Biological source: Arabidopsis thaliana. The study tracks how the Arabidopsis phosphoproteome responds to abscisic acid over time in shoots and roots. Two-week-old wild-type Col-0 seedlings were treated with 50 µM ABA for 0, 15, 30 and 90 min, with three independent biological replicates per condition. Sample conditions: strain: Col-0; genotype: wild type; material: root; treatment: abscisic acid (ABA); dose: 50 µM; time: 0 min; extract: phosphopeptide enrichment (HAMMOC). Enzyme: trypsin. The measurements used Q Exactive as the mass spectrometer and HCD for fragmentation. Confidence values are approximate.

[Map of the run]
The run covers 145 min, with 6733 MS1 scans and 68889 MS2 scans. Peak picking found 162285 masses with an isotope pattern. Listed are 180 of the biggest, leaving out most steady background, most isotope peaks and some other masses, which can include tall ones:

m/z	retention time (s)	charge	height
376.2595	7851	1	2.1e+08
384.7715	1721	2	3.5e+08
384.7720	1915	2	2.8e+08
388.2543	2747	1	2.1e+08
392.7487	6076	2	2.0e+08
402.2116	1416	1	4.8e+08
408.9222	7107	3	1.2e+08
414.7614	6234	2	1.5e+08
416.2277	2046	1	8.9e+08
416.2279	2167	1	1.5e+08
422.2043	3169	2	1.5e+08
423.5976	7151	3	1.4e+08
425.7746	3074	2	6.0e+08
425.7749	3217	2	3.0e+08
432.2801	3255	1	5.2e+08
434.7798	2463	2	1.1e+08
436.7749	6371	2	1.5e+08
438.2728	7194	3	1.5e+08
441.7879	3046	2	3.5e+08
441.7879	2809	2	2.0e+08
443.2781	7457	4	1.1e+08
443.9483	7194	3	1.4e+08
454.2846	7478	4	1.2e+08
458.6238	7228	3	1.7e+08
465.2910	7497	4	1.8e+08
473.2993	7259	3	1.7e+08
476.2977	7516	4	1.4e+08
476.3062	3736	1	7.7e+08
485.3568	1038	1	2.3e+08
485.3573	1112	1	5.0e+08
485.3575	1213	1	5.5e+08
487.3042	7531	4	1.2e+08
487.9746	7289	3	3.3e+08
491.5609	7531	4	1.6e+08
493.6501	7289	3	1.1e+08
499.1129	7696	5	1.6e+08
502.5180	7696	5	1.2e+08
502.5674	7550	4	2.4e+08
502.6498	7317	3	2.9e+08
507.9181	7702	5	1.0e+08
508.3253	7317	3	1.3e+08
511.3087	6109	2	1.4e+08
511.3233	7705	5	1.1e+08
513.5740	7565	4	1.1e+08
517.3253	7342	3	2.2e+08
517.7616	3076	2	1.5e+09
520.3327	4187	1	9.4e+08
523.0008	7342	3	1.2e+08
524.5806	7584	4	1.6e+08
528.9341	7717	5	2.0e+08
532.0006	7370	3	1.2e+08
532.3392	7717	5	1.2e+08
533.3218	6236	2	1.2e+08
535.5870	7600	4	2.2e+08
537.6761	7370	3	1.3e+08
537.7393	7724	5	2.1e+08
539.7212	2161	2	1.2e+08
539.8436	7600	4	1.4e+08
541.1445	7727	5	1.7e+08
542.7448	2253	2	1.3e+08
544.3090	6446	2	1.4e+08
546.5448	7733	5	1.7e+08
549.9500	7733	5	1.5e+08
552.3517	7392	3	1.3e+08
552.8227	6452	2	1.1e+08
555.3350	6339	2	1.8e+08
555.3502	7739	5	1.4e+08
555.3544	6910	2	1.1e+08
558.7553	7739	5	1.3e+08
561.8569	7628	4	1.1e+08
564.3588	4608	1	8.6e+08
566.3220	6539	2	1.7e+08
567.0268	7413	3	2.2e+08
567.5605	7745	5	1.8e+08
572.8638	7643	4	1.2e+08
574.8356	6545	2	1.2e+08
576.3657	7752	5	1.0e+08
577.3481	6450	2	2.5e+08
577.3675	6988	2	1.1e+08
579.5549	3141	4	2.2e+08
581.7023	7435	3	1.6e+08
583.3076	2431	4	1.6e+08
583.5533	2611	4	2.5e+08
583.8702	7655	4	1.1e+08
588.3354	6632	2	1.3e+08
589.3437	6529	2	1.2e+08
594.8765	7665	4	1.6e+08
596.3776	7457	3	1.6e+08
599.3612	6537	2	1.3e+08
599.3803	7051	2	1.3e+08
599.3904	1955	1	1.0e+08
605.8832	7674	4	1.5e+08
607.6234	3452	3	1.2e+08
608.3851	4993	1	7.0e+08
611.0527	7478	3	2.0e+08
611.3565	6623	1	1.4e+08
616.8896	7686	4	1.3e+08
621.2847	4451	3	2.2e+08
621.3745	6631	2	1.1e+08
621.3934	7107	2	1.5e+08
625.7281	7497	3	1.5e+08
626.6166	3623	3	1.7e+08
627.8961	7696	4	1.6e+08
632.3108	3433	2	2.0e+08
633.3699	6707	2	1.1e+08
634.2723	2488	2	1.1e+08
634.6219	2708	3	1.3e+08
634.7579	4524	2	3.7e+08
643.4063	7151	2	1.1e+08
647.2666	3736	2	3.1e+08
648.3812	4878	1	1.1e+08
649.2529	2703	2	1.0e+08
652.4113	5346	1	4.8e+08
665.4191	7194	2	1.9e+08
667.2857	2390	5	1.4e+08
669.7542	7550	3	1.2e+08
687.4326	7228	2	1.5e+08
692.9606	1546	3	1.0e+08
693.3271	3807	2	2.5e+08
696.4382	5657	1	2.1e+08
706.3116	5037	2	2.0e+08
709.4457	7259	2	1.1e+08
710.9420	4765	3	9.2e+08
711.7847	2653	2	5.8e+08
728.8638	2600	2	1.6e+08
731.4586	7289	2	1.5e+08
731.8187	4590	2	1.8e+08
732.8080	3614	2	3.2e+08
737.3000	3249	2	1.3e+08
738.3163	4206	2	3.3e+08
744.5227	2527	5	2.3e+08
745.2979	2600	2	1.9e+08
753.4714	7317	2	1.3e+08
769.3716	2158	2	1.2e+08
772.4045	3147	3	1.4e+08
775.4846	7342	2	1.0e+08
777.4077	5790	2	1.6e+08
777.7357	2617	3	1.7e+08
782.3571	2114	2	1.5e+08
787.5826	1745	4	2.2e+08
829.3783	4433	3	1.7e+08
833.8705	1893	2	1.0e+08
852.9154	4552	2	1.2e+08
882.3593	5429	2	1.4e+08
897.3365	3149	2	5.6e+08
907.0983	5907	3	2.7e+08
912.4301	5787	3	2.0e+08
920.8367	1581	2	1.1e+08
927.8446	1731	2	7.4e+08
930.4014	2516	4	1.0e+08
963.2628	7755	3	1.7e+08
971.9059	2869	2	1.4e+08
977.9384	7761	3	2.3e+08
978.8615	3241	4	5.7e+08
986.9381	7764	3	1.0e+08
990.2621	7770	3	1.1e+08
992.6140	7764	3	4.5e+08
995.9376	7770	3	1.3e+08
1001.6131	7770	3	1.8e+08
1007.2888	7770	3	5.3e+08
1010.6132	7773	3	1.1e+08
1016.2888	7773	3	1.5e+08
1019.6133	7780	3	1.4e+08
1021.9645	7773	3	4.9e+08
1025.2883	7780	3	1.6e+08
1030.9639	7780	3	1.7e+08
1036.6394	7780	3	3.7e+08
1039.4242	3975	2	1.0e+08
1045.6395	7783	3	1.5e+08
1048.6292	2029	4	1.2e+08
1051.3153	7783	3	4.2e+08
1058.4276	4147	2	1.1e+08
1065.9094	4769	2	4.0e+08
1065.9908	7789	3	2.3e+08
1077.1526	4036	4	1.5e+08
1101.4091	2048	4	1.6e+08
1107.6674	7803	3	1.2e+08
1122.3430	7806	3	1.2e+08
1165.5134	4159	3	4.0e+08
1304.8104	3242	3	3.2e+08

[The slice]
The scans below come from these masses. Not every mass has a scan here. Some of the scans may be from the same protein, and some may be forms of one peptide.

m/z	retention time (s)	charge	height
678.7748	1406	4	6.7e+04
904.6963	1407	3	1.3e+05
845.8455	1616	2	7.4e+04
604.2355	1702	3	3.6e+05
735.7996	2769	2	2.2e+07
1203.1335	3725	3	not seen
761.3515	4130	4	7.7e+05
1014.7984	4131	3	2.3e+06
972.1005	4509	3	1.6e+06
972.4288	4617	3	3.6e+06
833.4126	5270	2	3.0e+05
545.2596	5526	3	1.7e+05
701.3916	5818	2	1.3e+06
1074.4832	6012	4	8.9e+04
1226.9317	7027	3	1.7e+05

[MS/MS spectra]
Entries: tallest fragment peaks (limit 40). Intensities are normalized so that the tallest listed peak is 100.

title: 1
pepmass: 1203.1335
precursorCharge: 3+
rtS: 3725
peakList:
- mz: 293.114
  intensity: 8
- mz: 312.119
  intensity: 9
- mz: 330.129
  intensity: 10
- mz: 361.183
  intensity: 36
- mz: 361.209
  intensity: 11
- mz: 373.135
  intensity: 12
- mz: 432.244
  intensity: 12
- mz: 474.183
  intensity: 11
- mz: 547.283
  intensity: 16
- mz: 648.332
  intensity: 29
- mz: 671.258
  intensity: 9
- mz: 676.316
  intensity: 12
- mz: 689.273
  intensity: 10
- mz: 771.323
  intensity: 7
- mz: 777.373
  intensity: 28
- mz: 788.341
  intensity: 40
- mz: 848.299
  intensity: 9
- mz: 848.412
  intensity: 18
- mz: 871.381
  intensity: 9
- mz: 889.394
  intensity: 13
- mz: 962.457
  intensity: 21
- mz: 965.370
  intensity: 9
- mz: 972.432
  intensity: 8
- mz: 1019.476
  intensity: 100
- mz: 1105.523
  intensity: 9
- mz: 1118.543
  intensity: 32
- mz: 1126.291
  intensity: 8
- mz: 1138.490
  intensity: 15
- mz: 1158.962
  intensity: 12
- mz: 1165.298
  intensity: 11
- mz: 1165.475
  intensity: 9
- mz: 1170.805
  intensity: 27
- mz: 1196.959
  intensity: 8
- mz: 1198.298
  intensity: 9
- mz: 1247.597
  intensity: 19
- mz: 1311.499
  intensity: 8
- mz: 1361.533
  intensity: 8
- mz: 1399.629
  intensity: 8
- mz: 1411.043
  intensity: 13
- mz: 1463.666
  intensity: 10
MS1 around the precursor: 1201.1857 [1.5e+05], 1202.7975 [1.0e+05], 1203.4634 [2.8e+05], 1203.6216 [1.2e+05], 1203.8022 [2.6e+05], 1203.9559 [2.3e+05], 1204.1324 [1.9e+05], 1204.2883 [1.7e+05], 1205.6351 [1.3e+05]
What each peak is: 1019.48 [y10] | 788.34 [b7] | 361.18 [y3] | 1118.54 [y11] | 648.33 [y6] | 777.37 [y7] | 962.46 [y9] | 1247.60 [y12] | 848.41 [y8] | 547.28 [y5] | 889.39 [b8] | 373.14 [b3] | 474.18 [b4] | 1463.67 [y14] | 689.27 [b6] | 671.26 [b6-18] | 871.38 [b8-18] | 1361.53 [y25-98(2+)] | 972.43 [b9-18]
Leading candidate: DQETSQVTTTEQM(ox)S(ph)EAS(ph)DSEEVGNAETSVGER
Chance of being right: 0.40
Other contenders: DQETSQVTTT(ph)EQM(ox)SEAS(ph)DSEEVGNAETSVGER, probability 0.10; DQETSQVTTT(ph)EQM(ox)S(ph)EASDSEEVGNAETSVGER, probability 0.10; DQETSQVTT(ph)TEQM(ox)SEAS(ph)DSEEVGNAETSVGER, probability 0.05
Positional isomers that this scan does not fully resolve.
From: Probable WRKY transcription factor 3 (WRKY3, Q9ZQ70), if the peptide is right

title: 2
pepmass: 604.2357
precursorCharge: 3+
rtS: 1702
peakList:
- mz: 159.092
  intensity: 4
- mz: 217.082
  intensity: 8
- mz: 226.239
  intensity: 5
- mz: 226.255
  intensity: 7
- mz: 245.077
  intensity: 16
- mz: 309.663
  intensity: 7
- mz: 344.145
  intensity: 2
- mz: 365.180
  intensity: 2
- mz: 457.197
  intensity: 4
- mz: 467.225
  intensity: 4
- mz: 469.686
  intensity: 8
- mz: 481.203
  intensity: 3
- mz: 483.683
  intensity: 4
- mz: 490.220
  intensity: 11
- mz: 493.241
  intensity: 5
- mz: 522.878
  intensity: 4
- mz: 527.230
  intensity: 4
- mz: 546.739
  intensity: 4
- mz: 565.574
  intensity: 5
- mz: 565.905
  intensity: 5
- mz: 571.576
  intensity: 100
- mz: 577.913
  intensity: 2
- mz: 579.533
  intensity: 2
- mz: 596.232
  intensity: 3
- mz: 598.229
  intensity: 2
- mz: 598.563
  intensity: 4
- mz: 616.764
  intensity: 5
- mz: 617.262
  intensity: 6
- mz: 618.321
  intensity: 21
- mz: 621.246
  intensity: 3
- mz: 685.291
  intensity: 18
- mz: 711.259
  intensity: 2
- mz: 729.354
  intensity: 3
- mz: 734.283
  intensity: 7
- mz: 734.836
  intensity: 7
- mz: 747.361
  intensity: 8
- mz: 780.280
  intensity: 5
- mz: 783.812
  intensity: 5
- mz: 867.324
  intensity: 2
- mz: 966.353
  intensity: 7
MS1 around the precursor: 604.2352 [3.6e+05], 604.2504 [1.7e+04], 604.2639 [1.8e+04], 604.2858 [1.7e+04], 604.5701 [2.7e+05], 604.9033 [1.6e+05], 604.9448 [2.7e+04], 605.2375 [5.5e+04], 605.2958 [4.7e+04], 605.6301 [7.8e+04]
What each peak is: 571.58 [precursor-98(3+)] | 618.32 [y5] | 685.29 [y11-98(2+)] | 245.08 [b2] | 217.08 [a2] | 747.36 [y6] | 734.28 [y11(2+)] | 966.35 [b8-98] | 309.66 [y5(2+)] | 617.26 [y10-98(2+) isotope] | 616.76 [y10-98(2+)] | 780.28 [b7-98] | 783.81 [y12(2+)] | 522.88 [y12(3+)] | 159.09 [imm(W)] | 598.56 [precursor-17(3+)] | 483.68 [b8-98(2+)] | 467.23 [y7(2+)] | 729.35 [y6-18] | 596.23 [b5] | 481.20 [b4] | 711.26 [b6] | 598.23 [precursor-18(3+)] | 344.15 [b3] | 365.18 [y6-18(2+)]
Leading candidate: DEVHDDS(ph)WEGEREK
Chance of being right: 0.99
From: Uncharacterized protein F14G9.10 (F14G9.10, Q9C7K4)

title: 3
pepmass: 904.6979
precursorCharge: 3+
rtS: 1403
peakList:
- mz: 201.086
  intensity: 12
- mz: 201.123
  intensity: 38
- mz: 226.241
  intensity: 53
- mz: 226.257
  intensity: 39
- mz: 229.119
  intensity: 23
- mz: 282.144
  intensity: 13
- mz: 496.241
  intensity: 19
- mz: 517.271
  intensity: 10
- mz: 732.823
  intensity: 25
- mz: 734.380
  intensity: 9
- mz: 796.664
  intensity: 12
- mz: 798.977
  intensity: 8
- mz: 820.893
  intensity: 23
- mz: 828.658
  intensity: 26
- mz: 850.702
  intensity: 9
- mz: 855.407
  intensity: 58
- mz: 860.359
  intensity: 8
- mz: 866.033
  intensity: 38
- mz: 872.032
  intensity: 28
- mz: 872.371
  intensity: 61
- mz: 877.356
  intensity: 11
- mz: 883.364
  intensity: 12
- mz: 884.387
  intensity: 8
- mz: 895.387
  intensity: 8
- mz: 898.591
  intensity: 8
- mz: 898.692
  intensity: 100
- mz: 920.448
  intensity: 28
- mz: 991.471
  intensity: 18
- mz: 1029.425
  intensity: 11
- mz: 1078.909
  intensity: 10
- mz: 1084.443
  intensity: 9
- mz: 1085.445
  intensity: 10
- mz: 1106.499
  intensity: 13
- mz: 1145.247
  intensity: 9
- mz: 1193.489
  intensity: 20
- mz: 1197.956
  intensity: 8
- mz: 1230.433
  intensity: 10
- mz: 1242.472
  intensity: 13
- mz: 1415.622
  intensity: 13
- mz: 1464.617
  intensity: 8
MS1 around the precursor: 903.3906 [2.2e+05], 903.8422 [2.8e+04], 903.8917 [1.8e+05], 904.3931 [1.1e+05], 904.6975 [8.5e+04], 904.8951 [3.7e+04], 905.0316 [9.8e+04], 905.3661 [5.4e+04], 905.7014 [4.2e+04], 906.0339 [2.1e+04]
What each peak is: 898.69 [precursor-18(3+)] | 872.37 [precursor-98(3+) isotope] | 201.12 [a2] | 872.03 [precursor-98(3+)] | 920.45 [y8] | 828.66 [y21(3+)] | 732.82 [y13(2+)] | 229.12 [b2] | 1193.49 [y21-98(2+)] | 496.24 [y9(2+)] | 991.47 [y9] | 282.14 [b3-18] | 1242.47 [y21(2+)] | 1106.50 [y10] | 201.09 [internal-AE] | 883.36 [precursor-64(3+)] | 1029.43 [y18-98(2+)] | 1230.43 [b10-18] | 734.38 [y6] | 1197.96 [y20-18(2+)] | 1464.62 [y13]
Leading candidate: EVAEQS(ph)EEHEPM(ox)NDAGEENTSKR
Chance of being right: 0.90
From: Translation initiation factor (At1g44780, Q5Q0F0)

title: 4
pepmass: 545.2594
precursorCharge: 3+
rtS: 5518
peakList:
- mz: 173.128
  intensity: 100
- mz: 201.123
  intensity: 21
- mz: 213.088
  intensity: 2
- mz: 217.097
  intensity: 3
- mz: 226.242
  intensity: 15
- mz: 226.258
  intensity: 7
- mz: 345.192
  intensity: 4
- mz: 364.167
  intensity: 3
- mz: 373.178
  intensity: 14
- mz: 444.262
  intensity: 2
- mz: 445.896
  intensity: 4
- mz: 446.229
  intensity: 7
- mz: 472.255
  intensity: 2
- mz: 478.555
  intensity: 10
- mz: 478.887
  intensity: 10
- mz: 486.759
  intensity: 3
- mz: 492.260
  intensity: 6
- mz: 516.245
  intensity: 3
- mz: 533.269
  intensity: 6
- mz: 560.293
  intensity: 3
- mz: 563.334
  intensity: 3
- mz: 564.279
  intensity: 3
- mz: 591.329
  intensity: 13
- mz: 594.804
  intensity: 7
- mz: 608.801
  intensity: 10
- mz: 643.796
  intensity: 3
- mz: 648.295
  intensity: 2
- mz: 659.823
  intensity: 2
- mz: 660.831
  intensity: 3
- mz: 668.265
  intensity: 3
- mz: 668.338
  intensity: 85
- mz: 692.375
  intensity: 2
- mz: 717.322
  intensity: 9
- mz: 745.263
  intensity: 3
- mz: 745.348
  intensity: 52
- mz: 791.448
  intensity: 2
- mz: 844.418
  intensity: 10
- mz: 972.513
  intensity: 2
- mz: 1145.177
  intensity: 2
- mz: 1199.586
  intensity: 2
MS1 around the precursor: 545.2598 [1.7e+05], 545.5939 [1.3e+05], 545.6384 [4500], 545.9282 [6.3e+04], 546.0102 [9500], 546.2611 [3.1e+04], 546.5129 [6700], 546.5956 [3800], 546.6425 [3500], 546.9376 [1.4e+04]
What each peak is: 173.13 [a2] | 668.34 [y12-98(2+)] | 745.35 [y7] | 201.12 [b2] | 373.18 [y7(2+)] | 478.89 [y12(3+) isotope] | 844.42 [y8] | 478.56 [y12(3+)] | 717.32 [y12(2+)] | 594.80 [y11-98(2+)] | 533.27 [y5] | 486.76 [y9(2+)] | 560.29 [y10(2+)] | 516.25 [y5-17] | 643.80 [y11(2+)] | 564.28 [b5-98] | 692.38 [b6-98] | 791.45 [b7-98] | 213.09 [internal-PD] | 648.30 [y6] | 972.51 [y9]
Leading candidate: SIFS(ph)FKVPDQNSGK
Chance of being right: 0.99
From: Mitochondrial outer membrane protein porin 1 (VDAC1, Q9SRH5)

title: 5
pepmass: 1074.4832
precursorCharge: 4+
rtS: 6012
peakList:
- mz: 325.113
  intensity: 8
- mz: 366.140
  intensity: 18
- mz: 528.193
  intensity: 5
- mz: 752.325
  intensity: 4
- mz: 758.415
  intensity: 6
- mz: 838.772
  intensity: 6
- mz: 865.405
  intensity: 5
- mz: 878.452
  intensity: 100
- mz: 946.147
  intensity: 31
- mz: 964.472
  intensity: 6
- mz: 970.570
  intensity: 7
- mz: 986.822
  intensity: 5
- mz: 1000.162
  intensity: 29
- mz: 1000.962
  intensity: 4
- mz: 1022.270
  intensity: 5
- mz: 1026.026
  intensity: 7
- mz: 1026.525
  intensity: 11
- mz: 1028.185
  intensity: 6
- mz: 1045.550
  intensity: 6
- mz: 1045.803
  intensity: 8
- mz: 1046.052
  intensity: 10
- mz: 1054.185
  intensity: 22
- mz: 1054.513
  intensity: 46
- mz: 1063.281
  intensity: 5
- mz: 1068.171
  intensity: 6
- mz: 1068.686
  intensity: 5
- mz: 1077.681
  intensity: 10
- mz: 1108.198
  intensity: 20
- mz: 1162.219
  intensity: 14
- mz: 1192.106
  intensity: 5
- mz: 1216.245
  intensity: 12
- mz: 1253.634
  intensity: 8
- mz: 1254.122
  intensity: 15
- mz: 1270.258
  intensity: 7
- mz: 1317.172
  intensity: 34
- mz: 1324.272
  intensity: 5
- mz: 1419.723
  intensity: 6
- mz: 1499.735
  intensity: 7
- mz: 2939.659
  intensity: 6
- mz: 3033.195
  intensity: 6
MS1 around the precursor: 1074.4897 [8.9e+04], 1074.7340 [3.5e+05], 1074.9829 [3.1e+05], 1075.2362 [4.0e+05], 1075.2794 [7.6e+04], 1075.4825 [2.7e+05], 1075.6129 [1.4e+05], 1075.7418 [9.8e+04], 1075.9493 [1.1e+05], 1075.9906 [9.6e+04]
What each peak is: none made
Leading candidate: no peptide assigned

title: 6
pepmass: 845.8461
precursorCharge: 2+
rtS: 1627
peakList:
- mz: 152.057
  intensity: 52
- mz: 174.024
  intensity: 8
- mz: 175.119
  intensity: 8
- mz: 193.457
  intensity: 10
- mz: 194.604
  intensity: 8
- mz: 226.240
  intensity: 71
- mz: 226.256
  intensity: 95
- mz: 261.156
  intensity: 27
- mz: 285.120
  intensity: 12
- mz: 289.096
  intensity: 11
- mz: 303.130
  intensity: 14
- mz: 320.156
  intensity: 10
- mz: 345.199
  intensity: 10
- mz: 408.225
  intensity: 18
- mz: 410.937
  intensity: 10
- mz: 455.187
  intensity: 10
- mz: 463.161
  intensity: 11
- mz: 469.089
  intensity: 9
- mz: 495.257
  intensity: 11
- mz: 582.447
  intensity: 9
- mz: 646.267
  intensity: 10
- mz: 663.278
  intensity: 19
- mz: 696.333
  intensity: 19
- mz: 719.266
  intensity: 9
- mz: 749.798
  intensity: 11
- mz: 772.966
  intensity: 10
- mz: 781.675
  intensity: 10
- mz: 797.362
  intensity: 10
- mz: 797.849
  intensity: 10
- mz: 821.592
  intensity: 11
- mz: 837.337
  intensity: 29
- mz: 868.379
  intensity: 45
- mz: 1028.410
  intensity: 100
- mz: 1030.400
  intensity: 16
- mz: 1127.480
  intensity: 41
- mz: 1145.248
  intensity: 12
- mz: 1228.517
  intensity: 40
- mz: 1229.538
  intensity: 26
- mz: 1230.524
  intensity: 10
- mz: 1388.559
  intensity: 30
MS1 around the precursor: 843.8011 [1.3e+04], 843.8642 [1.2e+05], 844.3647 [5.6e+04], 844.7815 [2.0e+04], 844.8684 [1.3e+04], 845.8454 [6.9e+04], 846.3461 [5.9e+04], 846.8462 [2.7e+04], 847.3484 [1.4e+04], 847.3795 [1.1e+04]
What each peak is: 1028.41 [y9] | 868.38 [y8] | 1127.48 [y10] | 1228.52 [y11] | 1388.56 [y12] | 837.34 [precursor-17(2+)] | 261.16 [y2] | 696.33 [y6] | 663.28 [b6] | 408.23 [y3] | 303.13 [b3] | 285.12 [b3-18] | 289.10 [internal-QC(cam)] | 463.16 [b4] | 495.26 [y4]
Leading candidate: SSQC(cam)TVC(cam)GDNSSFNK
Chance of being right: 0.99
From: Adenylyltransferase and sulfurtransferase MOCS3 (MOCS3, Q9ZNW0)

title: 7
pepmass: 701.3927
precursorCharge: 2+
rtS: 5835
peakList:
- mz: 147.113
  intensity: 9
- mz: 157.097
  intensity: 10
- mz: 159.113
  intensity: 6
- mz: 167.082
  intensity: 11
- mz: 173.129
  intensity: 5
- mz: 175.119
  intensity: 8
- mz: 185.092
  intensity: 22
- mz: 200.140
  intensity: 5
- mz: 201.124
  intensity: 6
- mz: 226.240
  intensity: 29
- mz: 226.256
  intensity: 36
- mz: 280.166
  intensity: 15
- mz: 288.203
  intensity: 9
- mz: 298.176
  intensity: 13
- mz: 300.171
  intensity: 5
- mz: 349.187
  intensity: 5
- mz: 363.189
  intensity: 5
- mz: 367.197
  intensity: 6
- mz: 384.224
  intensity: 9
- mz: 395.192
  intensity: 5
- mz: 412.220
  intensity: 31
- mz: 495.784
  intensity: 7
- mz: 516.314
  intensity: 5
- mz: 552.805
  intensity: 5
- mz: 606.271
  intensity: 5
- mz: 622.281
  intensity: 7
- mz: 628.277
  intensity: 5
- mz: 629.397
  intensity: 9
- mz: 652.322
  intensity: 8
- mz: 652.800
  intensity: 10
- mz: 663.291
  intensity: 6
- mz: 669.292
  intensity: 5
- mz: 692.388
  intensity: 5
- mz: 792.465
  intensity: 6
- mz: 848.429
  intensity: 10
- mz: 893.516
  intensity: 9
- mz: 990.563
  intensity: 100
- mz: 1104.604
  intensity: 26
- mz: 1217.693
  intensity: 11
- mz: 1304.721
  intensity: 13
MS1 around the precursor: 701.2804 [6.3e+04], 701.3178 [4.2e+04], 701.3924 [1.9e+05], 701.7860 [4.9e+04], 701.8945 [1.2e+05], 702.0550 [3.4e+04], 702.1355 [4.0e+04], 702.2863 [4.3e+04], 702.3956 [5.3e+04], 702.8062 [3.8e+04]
What each peak is: 990.56 [y8] | 412.22 [b4] | 1104.60 [y9] | 185.09 [b2] | 280.17 [b3-18] | 1304.72 [y11] | 298.18 [b3] | 167.08 [b2-18] | 1217.69 [y10] | 157.10 [a2] | 384.22 [a4] | 629.40 [y5] | 893.52 [y7] | 288.20 [y2] | 175.12 [y1] | 495.78 [y8(2+)] | 792.47 [y6] | 201.12 [internal-SL] | 173.13 [internal-SL-28] | 552.81 [y9(2+)] | 395.19 [b4-17] | 516.31 [y4] | 692.39 [precursor-18(2+)]
Leading candidate: PSLNPTYLVELR
Chance of being right: 0.99
From: Peroxidase 22 (PER22, P24102) (or a close relative)

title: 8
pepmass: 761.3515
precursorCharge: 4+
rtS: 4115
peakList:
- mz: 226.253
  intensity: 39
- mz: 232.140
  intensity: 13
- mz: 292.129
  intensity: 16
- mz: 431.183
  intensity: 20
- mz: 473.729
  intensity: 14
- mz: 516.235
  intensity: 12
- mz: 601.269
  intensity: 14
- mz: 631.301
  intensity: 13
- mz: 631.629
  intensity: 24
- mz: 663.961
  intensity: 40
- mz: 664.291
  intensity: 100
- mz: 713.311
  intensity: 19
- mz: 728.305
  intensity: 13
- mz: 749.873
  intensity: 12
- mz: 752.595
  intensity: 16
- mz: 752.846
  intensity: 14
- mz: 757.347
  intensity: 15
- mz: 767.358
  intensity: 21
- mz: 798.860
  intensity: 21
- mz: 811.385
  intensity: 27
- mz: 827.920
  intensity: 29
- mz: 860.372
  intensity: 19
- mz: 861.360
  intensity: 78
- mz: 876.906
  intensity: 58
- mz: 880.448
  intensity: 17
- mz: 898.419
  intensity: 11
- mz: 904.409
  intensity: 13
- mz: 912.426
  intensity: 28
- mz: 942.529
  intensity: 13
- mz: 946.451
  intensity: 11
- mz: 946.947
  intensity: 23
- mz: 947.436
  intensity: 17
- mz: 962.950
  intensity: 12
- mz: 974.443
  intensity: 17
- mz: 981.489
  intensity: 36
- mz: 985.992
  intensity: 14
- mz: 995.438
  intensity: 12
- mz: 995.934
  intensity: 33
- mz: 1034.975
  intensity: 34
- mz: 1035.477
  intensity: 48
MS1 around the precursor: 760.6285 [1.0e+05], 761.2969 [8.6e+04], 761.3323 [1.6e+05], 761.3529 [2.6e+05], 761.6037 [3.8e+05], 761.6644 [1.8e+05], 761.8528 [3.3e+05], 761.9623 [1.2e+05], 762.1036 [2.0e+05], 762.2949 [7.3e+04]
What each peak is: 861.36 [b8] | 876.91 [y16(2+)] | 1035.48 [y20(2+) isotope] | 1034.98 [y20(2+)] | 827.92 [y16-98(2+)] | 912.43 [y17(2+)] | 798.86 [y14(2+)] | 431.18 [b8(2+)] | 974.44 [b9] | 601.27 [b12-18(2+)] | 985.99 [y20-98(2+)] | 942.53 [y8] | 516.24 [b10(2+)] | 962.95 [y18(2+)] | 749.87 [y14-98(2+)] | 946.45 [a9]
Leading candidate: KEETDSNGIGSTAGVDSGDIS(ph)PVDDIQKK
Chance of being right: 0.75
Other contenders: KEETDSNGIGSTAGVDS(ph)GDISPVDDIQKK, probability 0.15
Positional isomers that this scan does not fully resolve.
From: Protein MODIFIER OF SNC1 11 (MOS11, Q9LZ08)

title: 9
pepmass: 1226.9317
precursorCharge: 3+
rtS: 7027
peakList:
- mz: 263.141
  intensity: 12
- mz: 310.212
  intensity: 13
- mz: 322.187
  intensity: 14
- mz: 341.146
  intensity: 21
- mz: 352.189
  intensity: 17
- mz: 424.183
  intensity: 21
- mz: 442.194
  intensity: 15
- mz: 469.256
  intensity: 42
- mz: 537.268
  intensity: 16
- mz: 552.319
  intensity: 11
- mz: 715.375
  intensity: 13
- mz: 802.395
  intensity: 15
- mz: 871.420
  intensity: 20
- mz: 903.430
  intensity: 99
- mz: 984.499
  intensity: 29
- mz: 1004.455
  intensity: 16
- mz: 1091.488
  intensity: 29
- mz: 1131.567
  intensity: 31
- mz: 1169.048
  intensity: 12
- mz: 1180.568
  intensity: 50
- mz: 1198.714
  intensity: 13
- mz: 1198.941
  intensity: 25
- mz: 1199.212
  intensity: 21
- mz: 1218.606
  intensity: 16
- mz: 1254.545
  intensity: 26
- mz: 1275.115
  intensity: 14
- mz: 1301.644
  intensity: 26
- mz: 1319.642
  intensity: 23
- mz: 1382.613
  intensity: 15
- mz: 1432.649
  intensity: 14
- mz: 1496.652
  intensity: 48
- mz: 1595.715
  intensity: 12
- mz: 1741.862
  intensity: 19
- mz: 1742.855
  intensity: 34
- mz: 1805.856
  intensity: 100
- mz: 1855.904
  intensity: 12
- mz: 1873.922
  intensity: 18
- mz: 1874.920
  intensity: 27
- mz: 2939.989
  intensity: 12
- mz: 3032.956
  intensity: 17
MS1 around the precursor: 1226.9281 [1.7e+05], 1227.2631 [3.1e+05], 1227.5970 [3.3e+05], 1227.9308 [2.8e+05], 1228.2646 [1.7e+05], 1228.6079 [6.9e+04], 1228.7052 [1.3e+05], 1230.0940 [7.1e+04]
What each peak is: 1805.86 [y15] | 903.43 [y15(2+)] | 1180.57 [y21(2+)] | 1496.65 [y12] | 469.26 [y3] | 1742.86 [y15-64 isotope] | 1131.57 [b10] | 984.50 [b9] | 1091.49 [y9] | 1874.92 [b18 isotope] | 1254.55 [y10] | 1301.64 [b12-18] | 1319.64 [b12] | 341.15 [internal-PGAD] | 871.42 [b8] | 1741.86 [y15-64] | 1873.92 [b18] | 1004.46 [y8] | 1218.61 [b11] | 802.40 [y6] | 442.19 [internal-PGADT] | 1382.61 [y11] | 322.19 [y2] | 1432.65 [y12-64] | 715.38 [internal-PLVNQY] | 310.21 [internal-PLV] | 1855.90 [b18-18] | 1595.72 [y13] | 552.32 [internal-PLVNQ]
Leading candidate: GLIQSDQELFSTPGADTIPLVNQYSSDM(ox)SVFFR
Chance of being right: 0.90
From: Peroxidase 22 (PER22, P24102)

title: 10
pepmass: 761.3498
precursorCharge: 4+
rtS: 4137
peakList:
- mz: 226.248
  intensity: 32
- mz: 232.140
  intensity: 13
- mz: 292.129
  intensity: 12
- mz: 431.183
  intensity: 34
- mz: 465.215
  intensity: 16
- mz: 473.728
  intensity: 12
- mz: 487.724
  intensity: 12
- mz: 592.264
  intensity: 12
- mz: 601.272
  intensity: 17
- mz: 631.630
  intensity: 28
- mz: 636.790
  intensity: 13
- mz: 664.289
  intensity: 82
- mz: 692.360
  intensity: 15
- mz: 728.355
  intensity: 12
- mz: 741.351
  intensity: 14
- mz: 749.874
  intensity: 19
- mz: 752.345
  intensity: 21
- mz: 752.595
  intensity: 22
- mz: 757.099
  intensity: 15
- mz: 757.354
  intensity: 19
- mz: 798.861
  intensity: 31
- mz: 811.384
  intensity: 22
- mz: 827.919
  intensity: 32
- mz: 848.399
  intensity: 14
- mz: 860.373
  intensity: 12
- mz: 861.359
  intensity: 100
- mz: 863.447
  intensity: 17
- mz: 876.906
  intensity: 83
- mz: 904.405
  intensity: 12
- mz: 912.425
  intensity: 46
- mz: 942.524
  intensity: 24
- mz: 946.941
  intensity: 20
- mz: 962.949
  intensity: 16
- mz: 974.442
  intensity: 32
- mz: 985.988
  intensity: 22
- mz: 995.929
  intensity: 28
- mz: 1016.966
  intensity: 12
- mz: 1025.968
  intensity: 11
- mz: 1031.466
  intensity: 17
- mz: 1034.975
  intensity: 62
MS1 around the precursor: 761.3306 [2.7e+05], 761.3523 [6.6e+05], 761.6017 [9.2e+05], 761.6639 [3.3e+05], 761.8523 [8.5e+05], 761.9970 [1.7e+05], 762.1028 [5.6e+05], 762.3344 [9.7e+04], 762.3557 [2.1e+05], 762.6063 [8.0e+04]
What each peak is: 861.36 [b8] | 876.91 [y16(2+)] | 1034.98 [y20(2+)] | 912.43 [y17(2+)] | 431.18 [b8(2+)] | 827.92 [y16-98(2+)] | 974.44 [b9] | 798.86 [y14(2+)] | 942.52 [y8] | 985.99 [y20-98(2+)] | 757.35 [precursor-17(4+) isotope] | 749.87 [y14-98(2+)] | 601.27 [b12-18(2+)] | 1031.47 [b10] | 962.95 [y18(2+)] | 757.10 [precursor-17(4+)] | 692.36 [y13-98(2+)] | 848.40 [y15(2+)] | 741.35 [y13(2+)] | 636.79 [b13-18(2+)] | 487.72 [b9(2+)] | 1025.97 [y20-18(2+)]
Leading candidate: KEETDSNGIGSTAGVDSGDIS(ph)PVDDIQKK
Chance of being right: 0.75
Other contenders: KEETDSNGIGSTAGVDS(ph)GDISPVDDIQKK, probability 0.10
Positional isomers that this scan does not fully resolve.
From: Protein MODIFIER OF SNC1 11 (MOS11, Q9LZ08)

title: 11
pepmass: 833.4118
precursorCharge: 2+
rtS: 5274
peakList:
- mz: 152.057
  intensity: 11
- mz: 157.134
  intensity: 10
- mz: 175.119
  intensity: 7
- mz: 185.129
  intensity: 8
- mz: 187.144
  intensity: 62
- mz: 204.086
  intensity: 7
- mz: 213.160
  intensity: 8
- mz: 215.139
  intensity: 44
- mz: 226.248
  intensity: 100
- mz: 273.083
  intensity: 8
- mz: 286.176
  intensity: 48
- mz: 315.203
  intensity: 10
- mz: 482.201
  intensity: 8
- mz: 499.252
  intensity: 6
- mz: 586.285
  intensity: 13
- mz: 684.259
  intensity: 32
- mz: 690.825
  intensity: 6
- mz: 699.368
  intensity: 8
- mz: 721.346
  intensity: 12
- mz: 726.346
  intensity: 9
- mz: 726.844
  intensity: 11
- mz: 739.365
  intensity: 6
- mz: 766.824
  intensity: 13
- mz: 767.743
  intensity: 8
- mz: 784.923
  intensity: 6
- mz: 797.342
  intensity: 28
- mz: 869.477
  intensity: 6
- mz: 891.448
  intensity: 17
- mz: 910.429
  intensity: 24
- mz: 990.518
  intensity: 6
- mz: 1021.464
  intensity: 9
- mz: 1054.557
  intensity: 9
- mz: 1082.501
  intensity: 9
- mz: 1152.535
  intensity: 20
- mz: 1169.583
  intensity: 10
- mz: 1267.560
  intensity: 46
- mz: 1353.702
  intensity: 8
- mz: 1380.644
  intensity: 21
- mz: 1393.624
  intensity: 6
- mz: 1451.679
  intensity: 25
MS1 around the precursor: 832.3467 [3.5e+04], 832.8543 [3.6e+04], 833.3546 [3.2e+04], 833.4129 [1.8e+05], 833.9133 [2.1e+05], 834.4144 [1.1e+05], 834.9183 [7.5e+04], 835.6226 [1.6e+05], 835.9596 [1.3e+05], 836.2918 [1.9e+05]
What each peak is: 187.14 [a2] | 286.18 [b3] | 1267.56 [y11] | 215.14 [b2] | 684.26 [y6] | 797.34 [y7] | 1451.68 [y13] | 910.43 [y8] | 1380.64 [y12] | 1152.54 [y10] | 586.29 [y6-98] | 726.84 [y13(2+) isotope] | 157.13 [internal-LA-28] | 315.20 [y3] | 1169.58 [y11-98] | 1021.46 [y9-17] | 726.35 [y13(2+)] | 1054.56 [y10-98] | 699.37 [y7-98] | 482.20 [y4] | 185.13 [internal-LA] | 1353.70 [y13-98] | 739.37 [b7-17] | 690.83 [y12(2+)] | 499.25 [y5-98] | 869.48 [b8]
Leading candidate: TLALDNQLLSDS(ph)PAK
Chance of being right: 0.99
From: DNA-binding protein RHL1 (RHL1, O81242)

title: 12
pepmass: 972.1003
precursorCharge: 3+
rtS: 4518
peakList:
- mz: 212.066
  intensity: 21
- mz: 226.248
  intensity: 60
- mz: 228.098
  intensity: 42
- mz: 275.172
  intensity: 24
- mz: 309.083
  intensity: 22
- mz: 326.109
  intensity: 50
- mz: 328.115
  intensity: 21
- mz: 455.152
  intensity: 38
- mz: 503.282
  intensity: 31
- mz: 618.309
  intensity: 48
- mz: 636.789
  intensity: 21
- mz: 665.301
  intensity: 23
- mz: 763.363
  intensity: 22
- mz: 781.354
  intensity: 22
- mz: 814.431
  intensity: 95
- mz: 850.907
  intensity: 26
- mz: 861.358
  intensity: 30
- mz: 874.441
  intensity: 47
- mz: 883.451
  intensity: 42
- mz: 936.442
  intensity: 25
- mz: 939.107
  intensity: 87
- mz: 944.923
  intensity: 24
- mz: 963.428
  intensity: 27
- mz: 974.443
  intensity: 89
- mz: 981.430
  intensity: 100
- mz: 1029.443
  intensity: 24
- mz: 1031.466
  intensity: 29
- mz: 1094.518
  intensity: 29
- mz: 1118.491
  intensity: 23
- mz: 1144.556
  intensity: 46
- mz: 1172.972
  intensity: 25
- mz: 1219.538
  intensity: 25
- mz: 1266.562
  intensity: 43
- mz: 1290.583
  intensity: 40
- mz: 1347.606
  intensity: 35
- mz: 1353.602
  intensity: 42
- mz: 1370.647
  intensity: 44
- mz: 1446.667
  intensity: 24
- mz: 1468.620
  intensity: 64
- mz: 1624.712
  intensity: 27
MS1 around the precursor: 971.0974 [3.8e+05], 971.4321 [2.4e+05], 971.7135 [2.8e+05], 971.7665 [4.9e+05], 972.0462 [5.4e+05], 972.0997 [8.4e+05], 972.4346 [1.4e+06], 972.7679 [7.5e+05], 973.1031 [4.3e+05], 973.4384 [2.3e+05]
What each peak is: 981.43 [y8] | 814.43 [y7] | 974.44 [b9] | 1468.62 [y13] | 618.31 [y5] | 1370.65 [y13-98] | 1266.56 [y11] | 883.45 [y8-98] | 1353.60 [y12] | 1290.58 [b13] | 1347.61 [b14] | 503.28 [y4] | 861.36 [b8] | 1094.52 [y9] | 1031.47 [b10] | 1624.71 [y15] | 963.43 [y8-18] | 1219.54 [b12] | 1446.67 [b15] | 275.17 [y2] | 1118.49 [b11] | 665.30 [b14-18(2+)] | 781.35 [b16(2+)] | 636.79 [b13-18(2+)]
Leading candidate: KEETDSNGIGSTAGVDSGDIS(ph)PVDDIQK
Chance of being right: 0.99
From: Protein MODIFIER OF SNC1 11 (MOS11, Q9LZ08)

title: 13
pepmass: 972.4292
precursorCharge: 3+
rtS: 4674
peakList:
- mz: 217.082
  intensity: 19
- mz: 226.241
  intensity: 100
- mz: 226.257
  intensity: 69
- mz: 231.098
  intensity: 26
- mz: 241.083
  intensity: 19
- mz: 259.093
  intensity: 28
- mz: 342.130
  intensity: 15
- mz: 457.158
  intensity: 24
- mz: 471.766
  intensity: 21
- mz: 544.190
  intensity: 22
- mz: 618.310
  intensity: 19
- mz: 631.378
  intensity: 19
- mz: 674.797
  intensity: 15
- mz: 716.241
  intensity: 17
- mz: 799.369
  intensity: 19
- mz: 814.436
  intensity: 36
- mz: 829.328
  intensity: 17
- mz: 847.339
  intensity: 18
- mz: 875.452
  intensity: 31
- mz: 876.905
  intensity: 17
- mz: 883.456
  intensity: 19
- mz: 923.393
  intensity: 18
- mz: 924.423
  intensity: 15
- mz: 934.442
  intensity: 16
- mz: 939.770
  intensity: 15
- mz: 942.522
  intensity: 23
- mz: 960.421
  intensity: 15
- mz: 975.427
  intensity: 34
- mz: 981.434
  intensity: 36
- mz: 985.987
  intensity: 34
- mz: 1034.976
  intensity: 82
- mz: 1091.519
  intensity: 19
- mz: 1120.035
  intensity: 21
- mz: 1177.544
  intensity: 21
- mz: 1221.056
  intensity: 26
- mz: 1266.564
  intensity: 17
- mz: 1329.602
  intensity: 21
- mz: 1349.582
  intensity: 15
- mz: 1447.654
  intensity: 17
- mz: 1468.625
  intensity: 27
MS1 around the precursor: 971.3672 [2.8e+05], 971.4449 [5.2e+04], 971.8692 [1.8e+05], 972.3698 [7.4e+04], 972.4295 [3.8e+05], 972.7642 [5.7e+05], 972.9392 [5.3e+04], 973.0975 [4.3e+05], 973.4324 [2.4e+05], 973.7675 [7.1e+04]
What each peak is: 1034.98 [y20(2+)] | 985.99 [y20-98(2+)] | 259.09 [b2] | 231.10 [a2] | 1221.06 [y24(2+)] | 457.16 [b4-18] | 942.52 [y8] | 544.19 [b5-18] | 1120.04 [y22(2+)] | 1177.54 [y23(2+)] | 471.77 [y8(2+)] | 241.08 [b2-18] | 217.08 [internal-TD] | 631.38 [y5] | 1091.52 [y21(2+)] | 847.34 [b8] | 829.33 [b8-18] | 876.91 [y16(2+)] | 716.24 [b7-18] | 342.13 [b3-18] | 939.77 [precursor-98(3+)]
Leading candidate: EETDSN(deam)GIGSTAGVDSGDIS(ph)PVDDIQKK
Chance of being right: 0.90
From: Protein MODIFIER OF SNC1 11 (MOS11, Q9LZ08)

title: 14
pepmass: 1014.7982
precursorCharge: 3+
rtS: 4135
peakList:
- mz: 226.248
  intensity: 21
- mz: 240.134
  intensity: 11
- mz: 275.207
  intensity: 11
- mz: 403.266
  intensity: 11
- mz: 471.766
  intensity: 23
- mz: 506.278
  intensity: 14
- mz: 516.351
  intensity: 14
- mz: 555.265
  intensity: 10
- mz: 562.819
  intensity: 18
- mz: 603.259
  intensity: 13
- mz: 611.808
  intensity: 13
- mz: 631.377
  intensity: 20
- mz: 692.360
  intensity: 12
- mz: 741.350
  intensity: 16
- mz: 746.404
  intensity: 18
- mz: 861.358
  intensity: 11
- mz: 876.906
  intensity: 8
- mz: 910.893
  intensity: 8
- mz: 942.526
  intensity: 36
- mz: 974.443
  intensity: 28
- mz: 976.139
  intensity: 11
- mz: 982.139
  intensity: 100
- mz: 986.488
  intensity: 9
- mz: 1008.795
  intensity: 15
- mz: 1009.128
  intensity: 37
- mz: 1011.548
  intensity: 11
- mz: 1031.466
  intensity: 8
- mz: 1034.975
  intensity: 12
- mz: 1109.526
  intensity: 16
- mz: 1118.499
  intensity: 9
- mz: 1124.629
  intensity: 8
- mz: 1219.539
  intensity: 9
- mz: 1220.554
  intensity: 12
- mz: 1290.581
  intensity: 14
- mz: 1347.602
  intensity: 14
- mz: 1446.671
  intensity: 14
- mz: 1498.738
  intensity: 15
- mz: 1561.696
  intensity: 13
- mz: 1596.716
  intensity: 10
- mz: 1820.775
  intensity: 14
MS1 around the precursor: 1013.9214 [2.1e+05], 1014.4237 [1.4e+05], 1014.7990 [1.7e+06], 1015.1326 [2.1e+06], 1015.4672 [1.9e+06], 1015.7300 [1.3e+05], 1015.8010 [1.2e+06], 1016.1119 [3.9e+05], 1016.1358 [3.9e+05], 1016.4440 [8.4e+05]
Compared with scan 12, the neutral mass is about 128.09 Da heavier. Shared peaks include that scan's b8, b9, b10, b11, b12, b13, b14 and b15. Shifted by that mass: scan 12's y2 to 403.27 (y3 here), y4 to 631.38 (y5 here), y5 to 746.40 (y6 here), y7 to 942.53 (y8 here), y8 to 1109.53 (y9 here).
What each peak is: 982.14 [precursor-98(3+)] | 1009.13 [precursor-17(3+)] | 942.53 [y8] | 974.44 [b9] | 471.77 [y8(2+)] | 631.38 [y5] | 746.40 [y6] | 562.82 [y10-98(2+)] | 741.35 [y13(2+)] | 1109.53 [y9] | 1498.74 [y14-98] | 1008.80 [precursor-18(3+)] | 516.35 [y4] | 506.28 [y9-98(2+)] | 1820.78 [b19] | 1290.58 [b13] | 1347.60 [b14] | 1446.67 [b15] | 603.26 [b5] | 1561.70 [b16] | 611.81 [y10(2+)] | 692.36 [y13-98(2+)] | 1034.98 [y20(2+)] | 861.36 [b8] | 275.21 [y2] | 403.27 [y3] | 1011.55 [y9-98] | 240.13 [b2-18] | 1596.72 [y14] | 555.27 [y9(2+)] | 1219.54 [b12] | 1118.50 [b11] | 910.89 [b19(2+)] | 1124.63 [y10-98] | 876.91 [y16(2+)] | 1031.47 [b10]
Leading candidate: KEETDSNGIGSTAGVDSGDIS(ph)PVDDIQKK
Chance of being right: 0.99
From: Protein MODIFIER OF SNC1 11 (MOS11, Q9LZ08)

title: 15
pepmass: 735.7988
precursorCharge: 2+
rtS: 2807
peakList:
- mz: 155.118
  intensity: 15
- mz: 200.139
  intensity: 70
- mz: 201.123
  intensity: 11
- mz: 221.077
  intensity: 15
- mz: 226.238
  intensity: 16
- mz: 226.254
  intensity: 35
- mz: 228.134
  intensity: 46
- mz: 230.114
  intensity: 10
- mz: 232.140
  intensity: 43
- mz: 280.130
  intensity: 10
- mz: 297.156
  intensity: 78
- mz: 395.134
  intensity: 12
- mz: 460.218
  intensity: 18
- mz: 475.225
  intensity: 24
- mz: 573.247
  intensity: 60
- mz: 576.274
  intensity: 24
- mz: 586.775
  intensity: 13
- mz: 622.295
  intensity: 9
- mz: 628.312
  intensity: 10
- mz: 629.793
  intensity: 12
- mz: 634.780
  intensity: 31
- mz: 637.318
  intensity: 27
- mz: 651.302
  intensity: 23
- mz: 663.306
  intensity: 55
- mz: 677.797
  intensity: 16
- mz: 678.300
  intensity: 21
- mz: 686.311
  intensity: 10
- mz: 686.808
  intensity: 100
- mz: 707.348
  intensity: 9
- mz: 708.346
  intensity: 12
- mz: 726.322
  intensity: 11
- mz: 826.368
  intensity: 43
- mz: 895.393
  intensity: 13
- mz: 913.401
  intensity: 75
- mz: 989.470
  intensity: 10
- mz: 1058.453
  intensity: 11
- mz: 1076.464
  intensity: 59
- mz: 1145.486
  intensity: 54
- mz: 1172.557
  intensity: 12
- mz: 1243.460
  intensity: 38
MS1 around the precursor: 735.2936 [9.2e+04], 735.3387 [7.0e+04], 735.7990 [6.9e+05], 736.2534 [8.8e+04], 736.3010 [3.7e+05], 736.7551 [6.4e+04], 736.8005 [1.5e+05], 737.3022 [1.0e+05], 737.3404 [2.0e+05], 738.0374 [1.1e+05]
What each peak is: 686.81 [precursor-98(2+)] | 297.16 [b3-98] | 913.40 [y9] | 200.14 [a2] | 573.25 [y11-98(2+)] | 1076.46 [y10] | 663.31 [y7] | 1145.49 [y11-98] | 228.13 [b2] | 826.37 [y8] | 232.14 [y2] | 1243.46 [y11] | 576.27 [y6] | 475.23 [y5] | 460.22 [b4-98] | 895.39 [y9-18] | 629.79 [y12-98(2+)] | 395.13 [b3] | 1058.45 [y10-18] | 280.13 [y6-17(2+)] | 230.11 [internal-TGA]
Leading candidate: NLS(ph)YSYSTGADGR
Chance of being right: 0.99
From: ABC transporter B family member 19 (ABCB19, Q9LJX0)

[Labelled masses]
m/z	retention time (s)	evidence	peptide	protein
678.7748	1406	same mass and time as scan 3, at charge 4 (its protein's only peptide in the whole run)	EVAEQS(ph)EEHEPM(ox)NDAGEENTSKR	Translation initiation factor (Q5Q0F0) (rests on one peptide)
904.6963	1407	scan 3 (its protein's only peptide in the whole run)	EVAEQS(ph)EEHEPM(ox)NDAGEENTSKR	Translation initiation factor (Q5Q0F0) (rests on one peptide)
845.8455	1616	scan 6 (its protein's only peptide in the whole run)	SSQC(cam)TVC(cam)GDNSSFNK	MOCS3 (rests on one peptide)
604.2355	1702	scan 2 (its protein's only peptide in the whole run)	DEVHDDS(ph)WEGEREK	F14G9.10 (rests on one peptide)
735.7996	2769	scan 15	NLS(ph)YSYSTGADGR	ABCB19
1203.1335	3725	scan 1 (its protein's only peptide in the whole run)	DQETSQVTTTEQM(ox)S(ph)EAS(ph)DSEEVGNAETSVGER (only a guess)	WRKY3, if the peptide is right (rests on one peptide)
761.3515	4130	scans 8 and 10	KEETDSNGIGSTAGVDSGDIS(ph)PVDDIQKK (site uncertain)	MOS11
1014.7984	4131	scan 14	KEETDSNGIGSTAGVDSGDIS(ph)PVDDIQKK	MOS11
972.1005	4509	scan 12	KEETDSNGIGSTAGVDSGDIS(ph)PVDDIQK	MOS11
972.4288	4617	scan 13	EETDSN(deam)GIGSTAGVDSGDIS(ph)PVDDIQKK	MOS11
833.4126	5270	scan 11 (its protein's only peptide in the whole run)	TLALDNQLLSDS(ph)PAK	RHL1 (rests on one peptide)
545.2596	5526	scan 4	SIFS(ph)FKVPDQNSGK	VDAC1
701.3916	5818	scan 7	PSLNPTYLVELR	PER22 (or a close relative)
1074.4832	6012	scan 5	unknown	-
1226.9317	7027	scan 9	GLIQSDQELFSTPGADTIPLVNQYSSDM(ox)SVFFR	PER22

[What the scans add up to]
- Scans 7 and 9: 2 peptides of Peroxidase 22 (PER22, P24102). These scans cover residues 224-235 and 271-303 of its 349 residues. 1 of the peptides could also come from a close relative.
- Scans 8, 10, 12, 13 and 14: 3 peptides of Protein MODIFIER OF SNC1 11 (MOS11, Q9LZ08). These scans cover residues 56-84 of its 214 residues.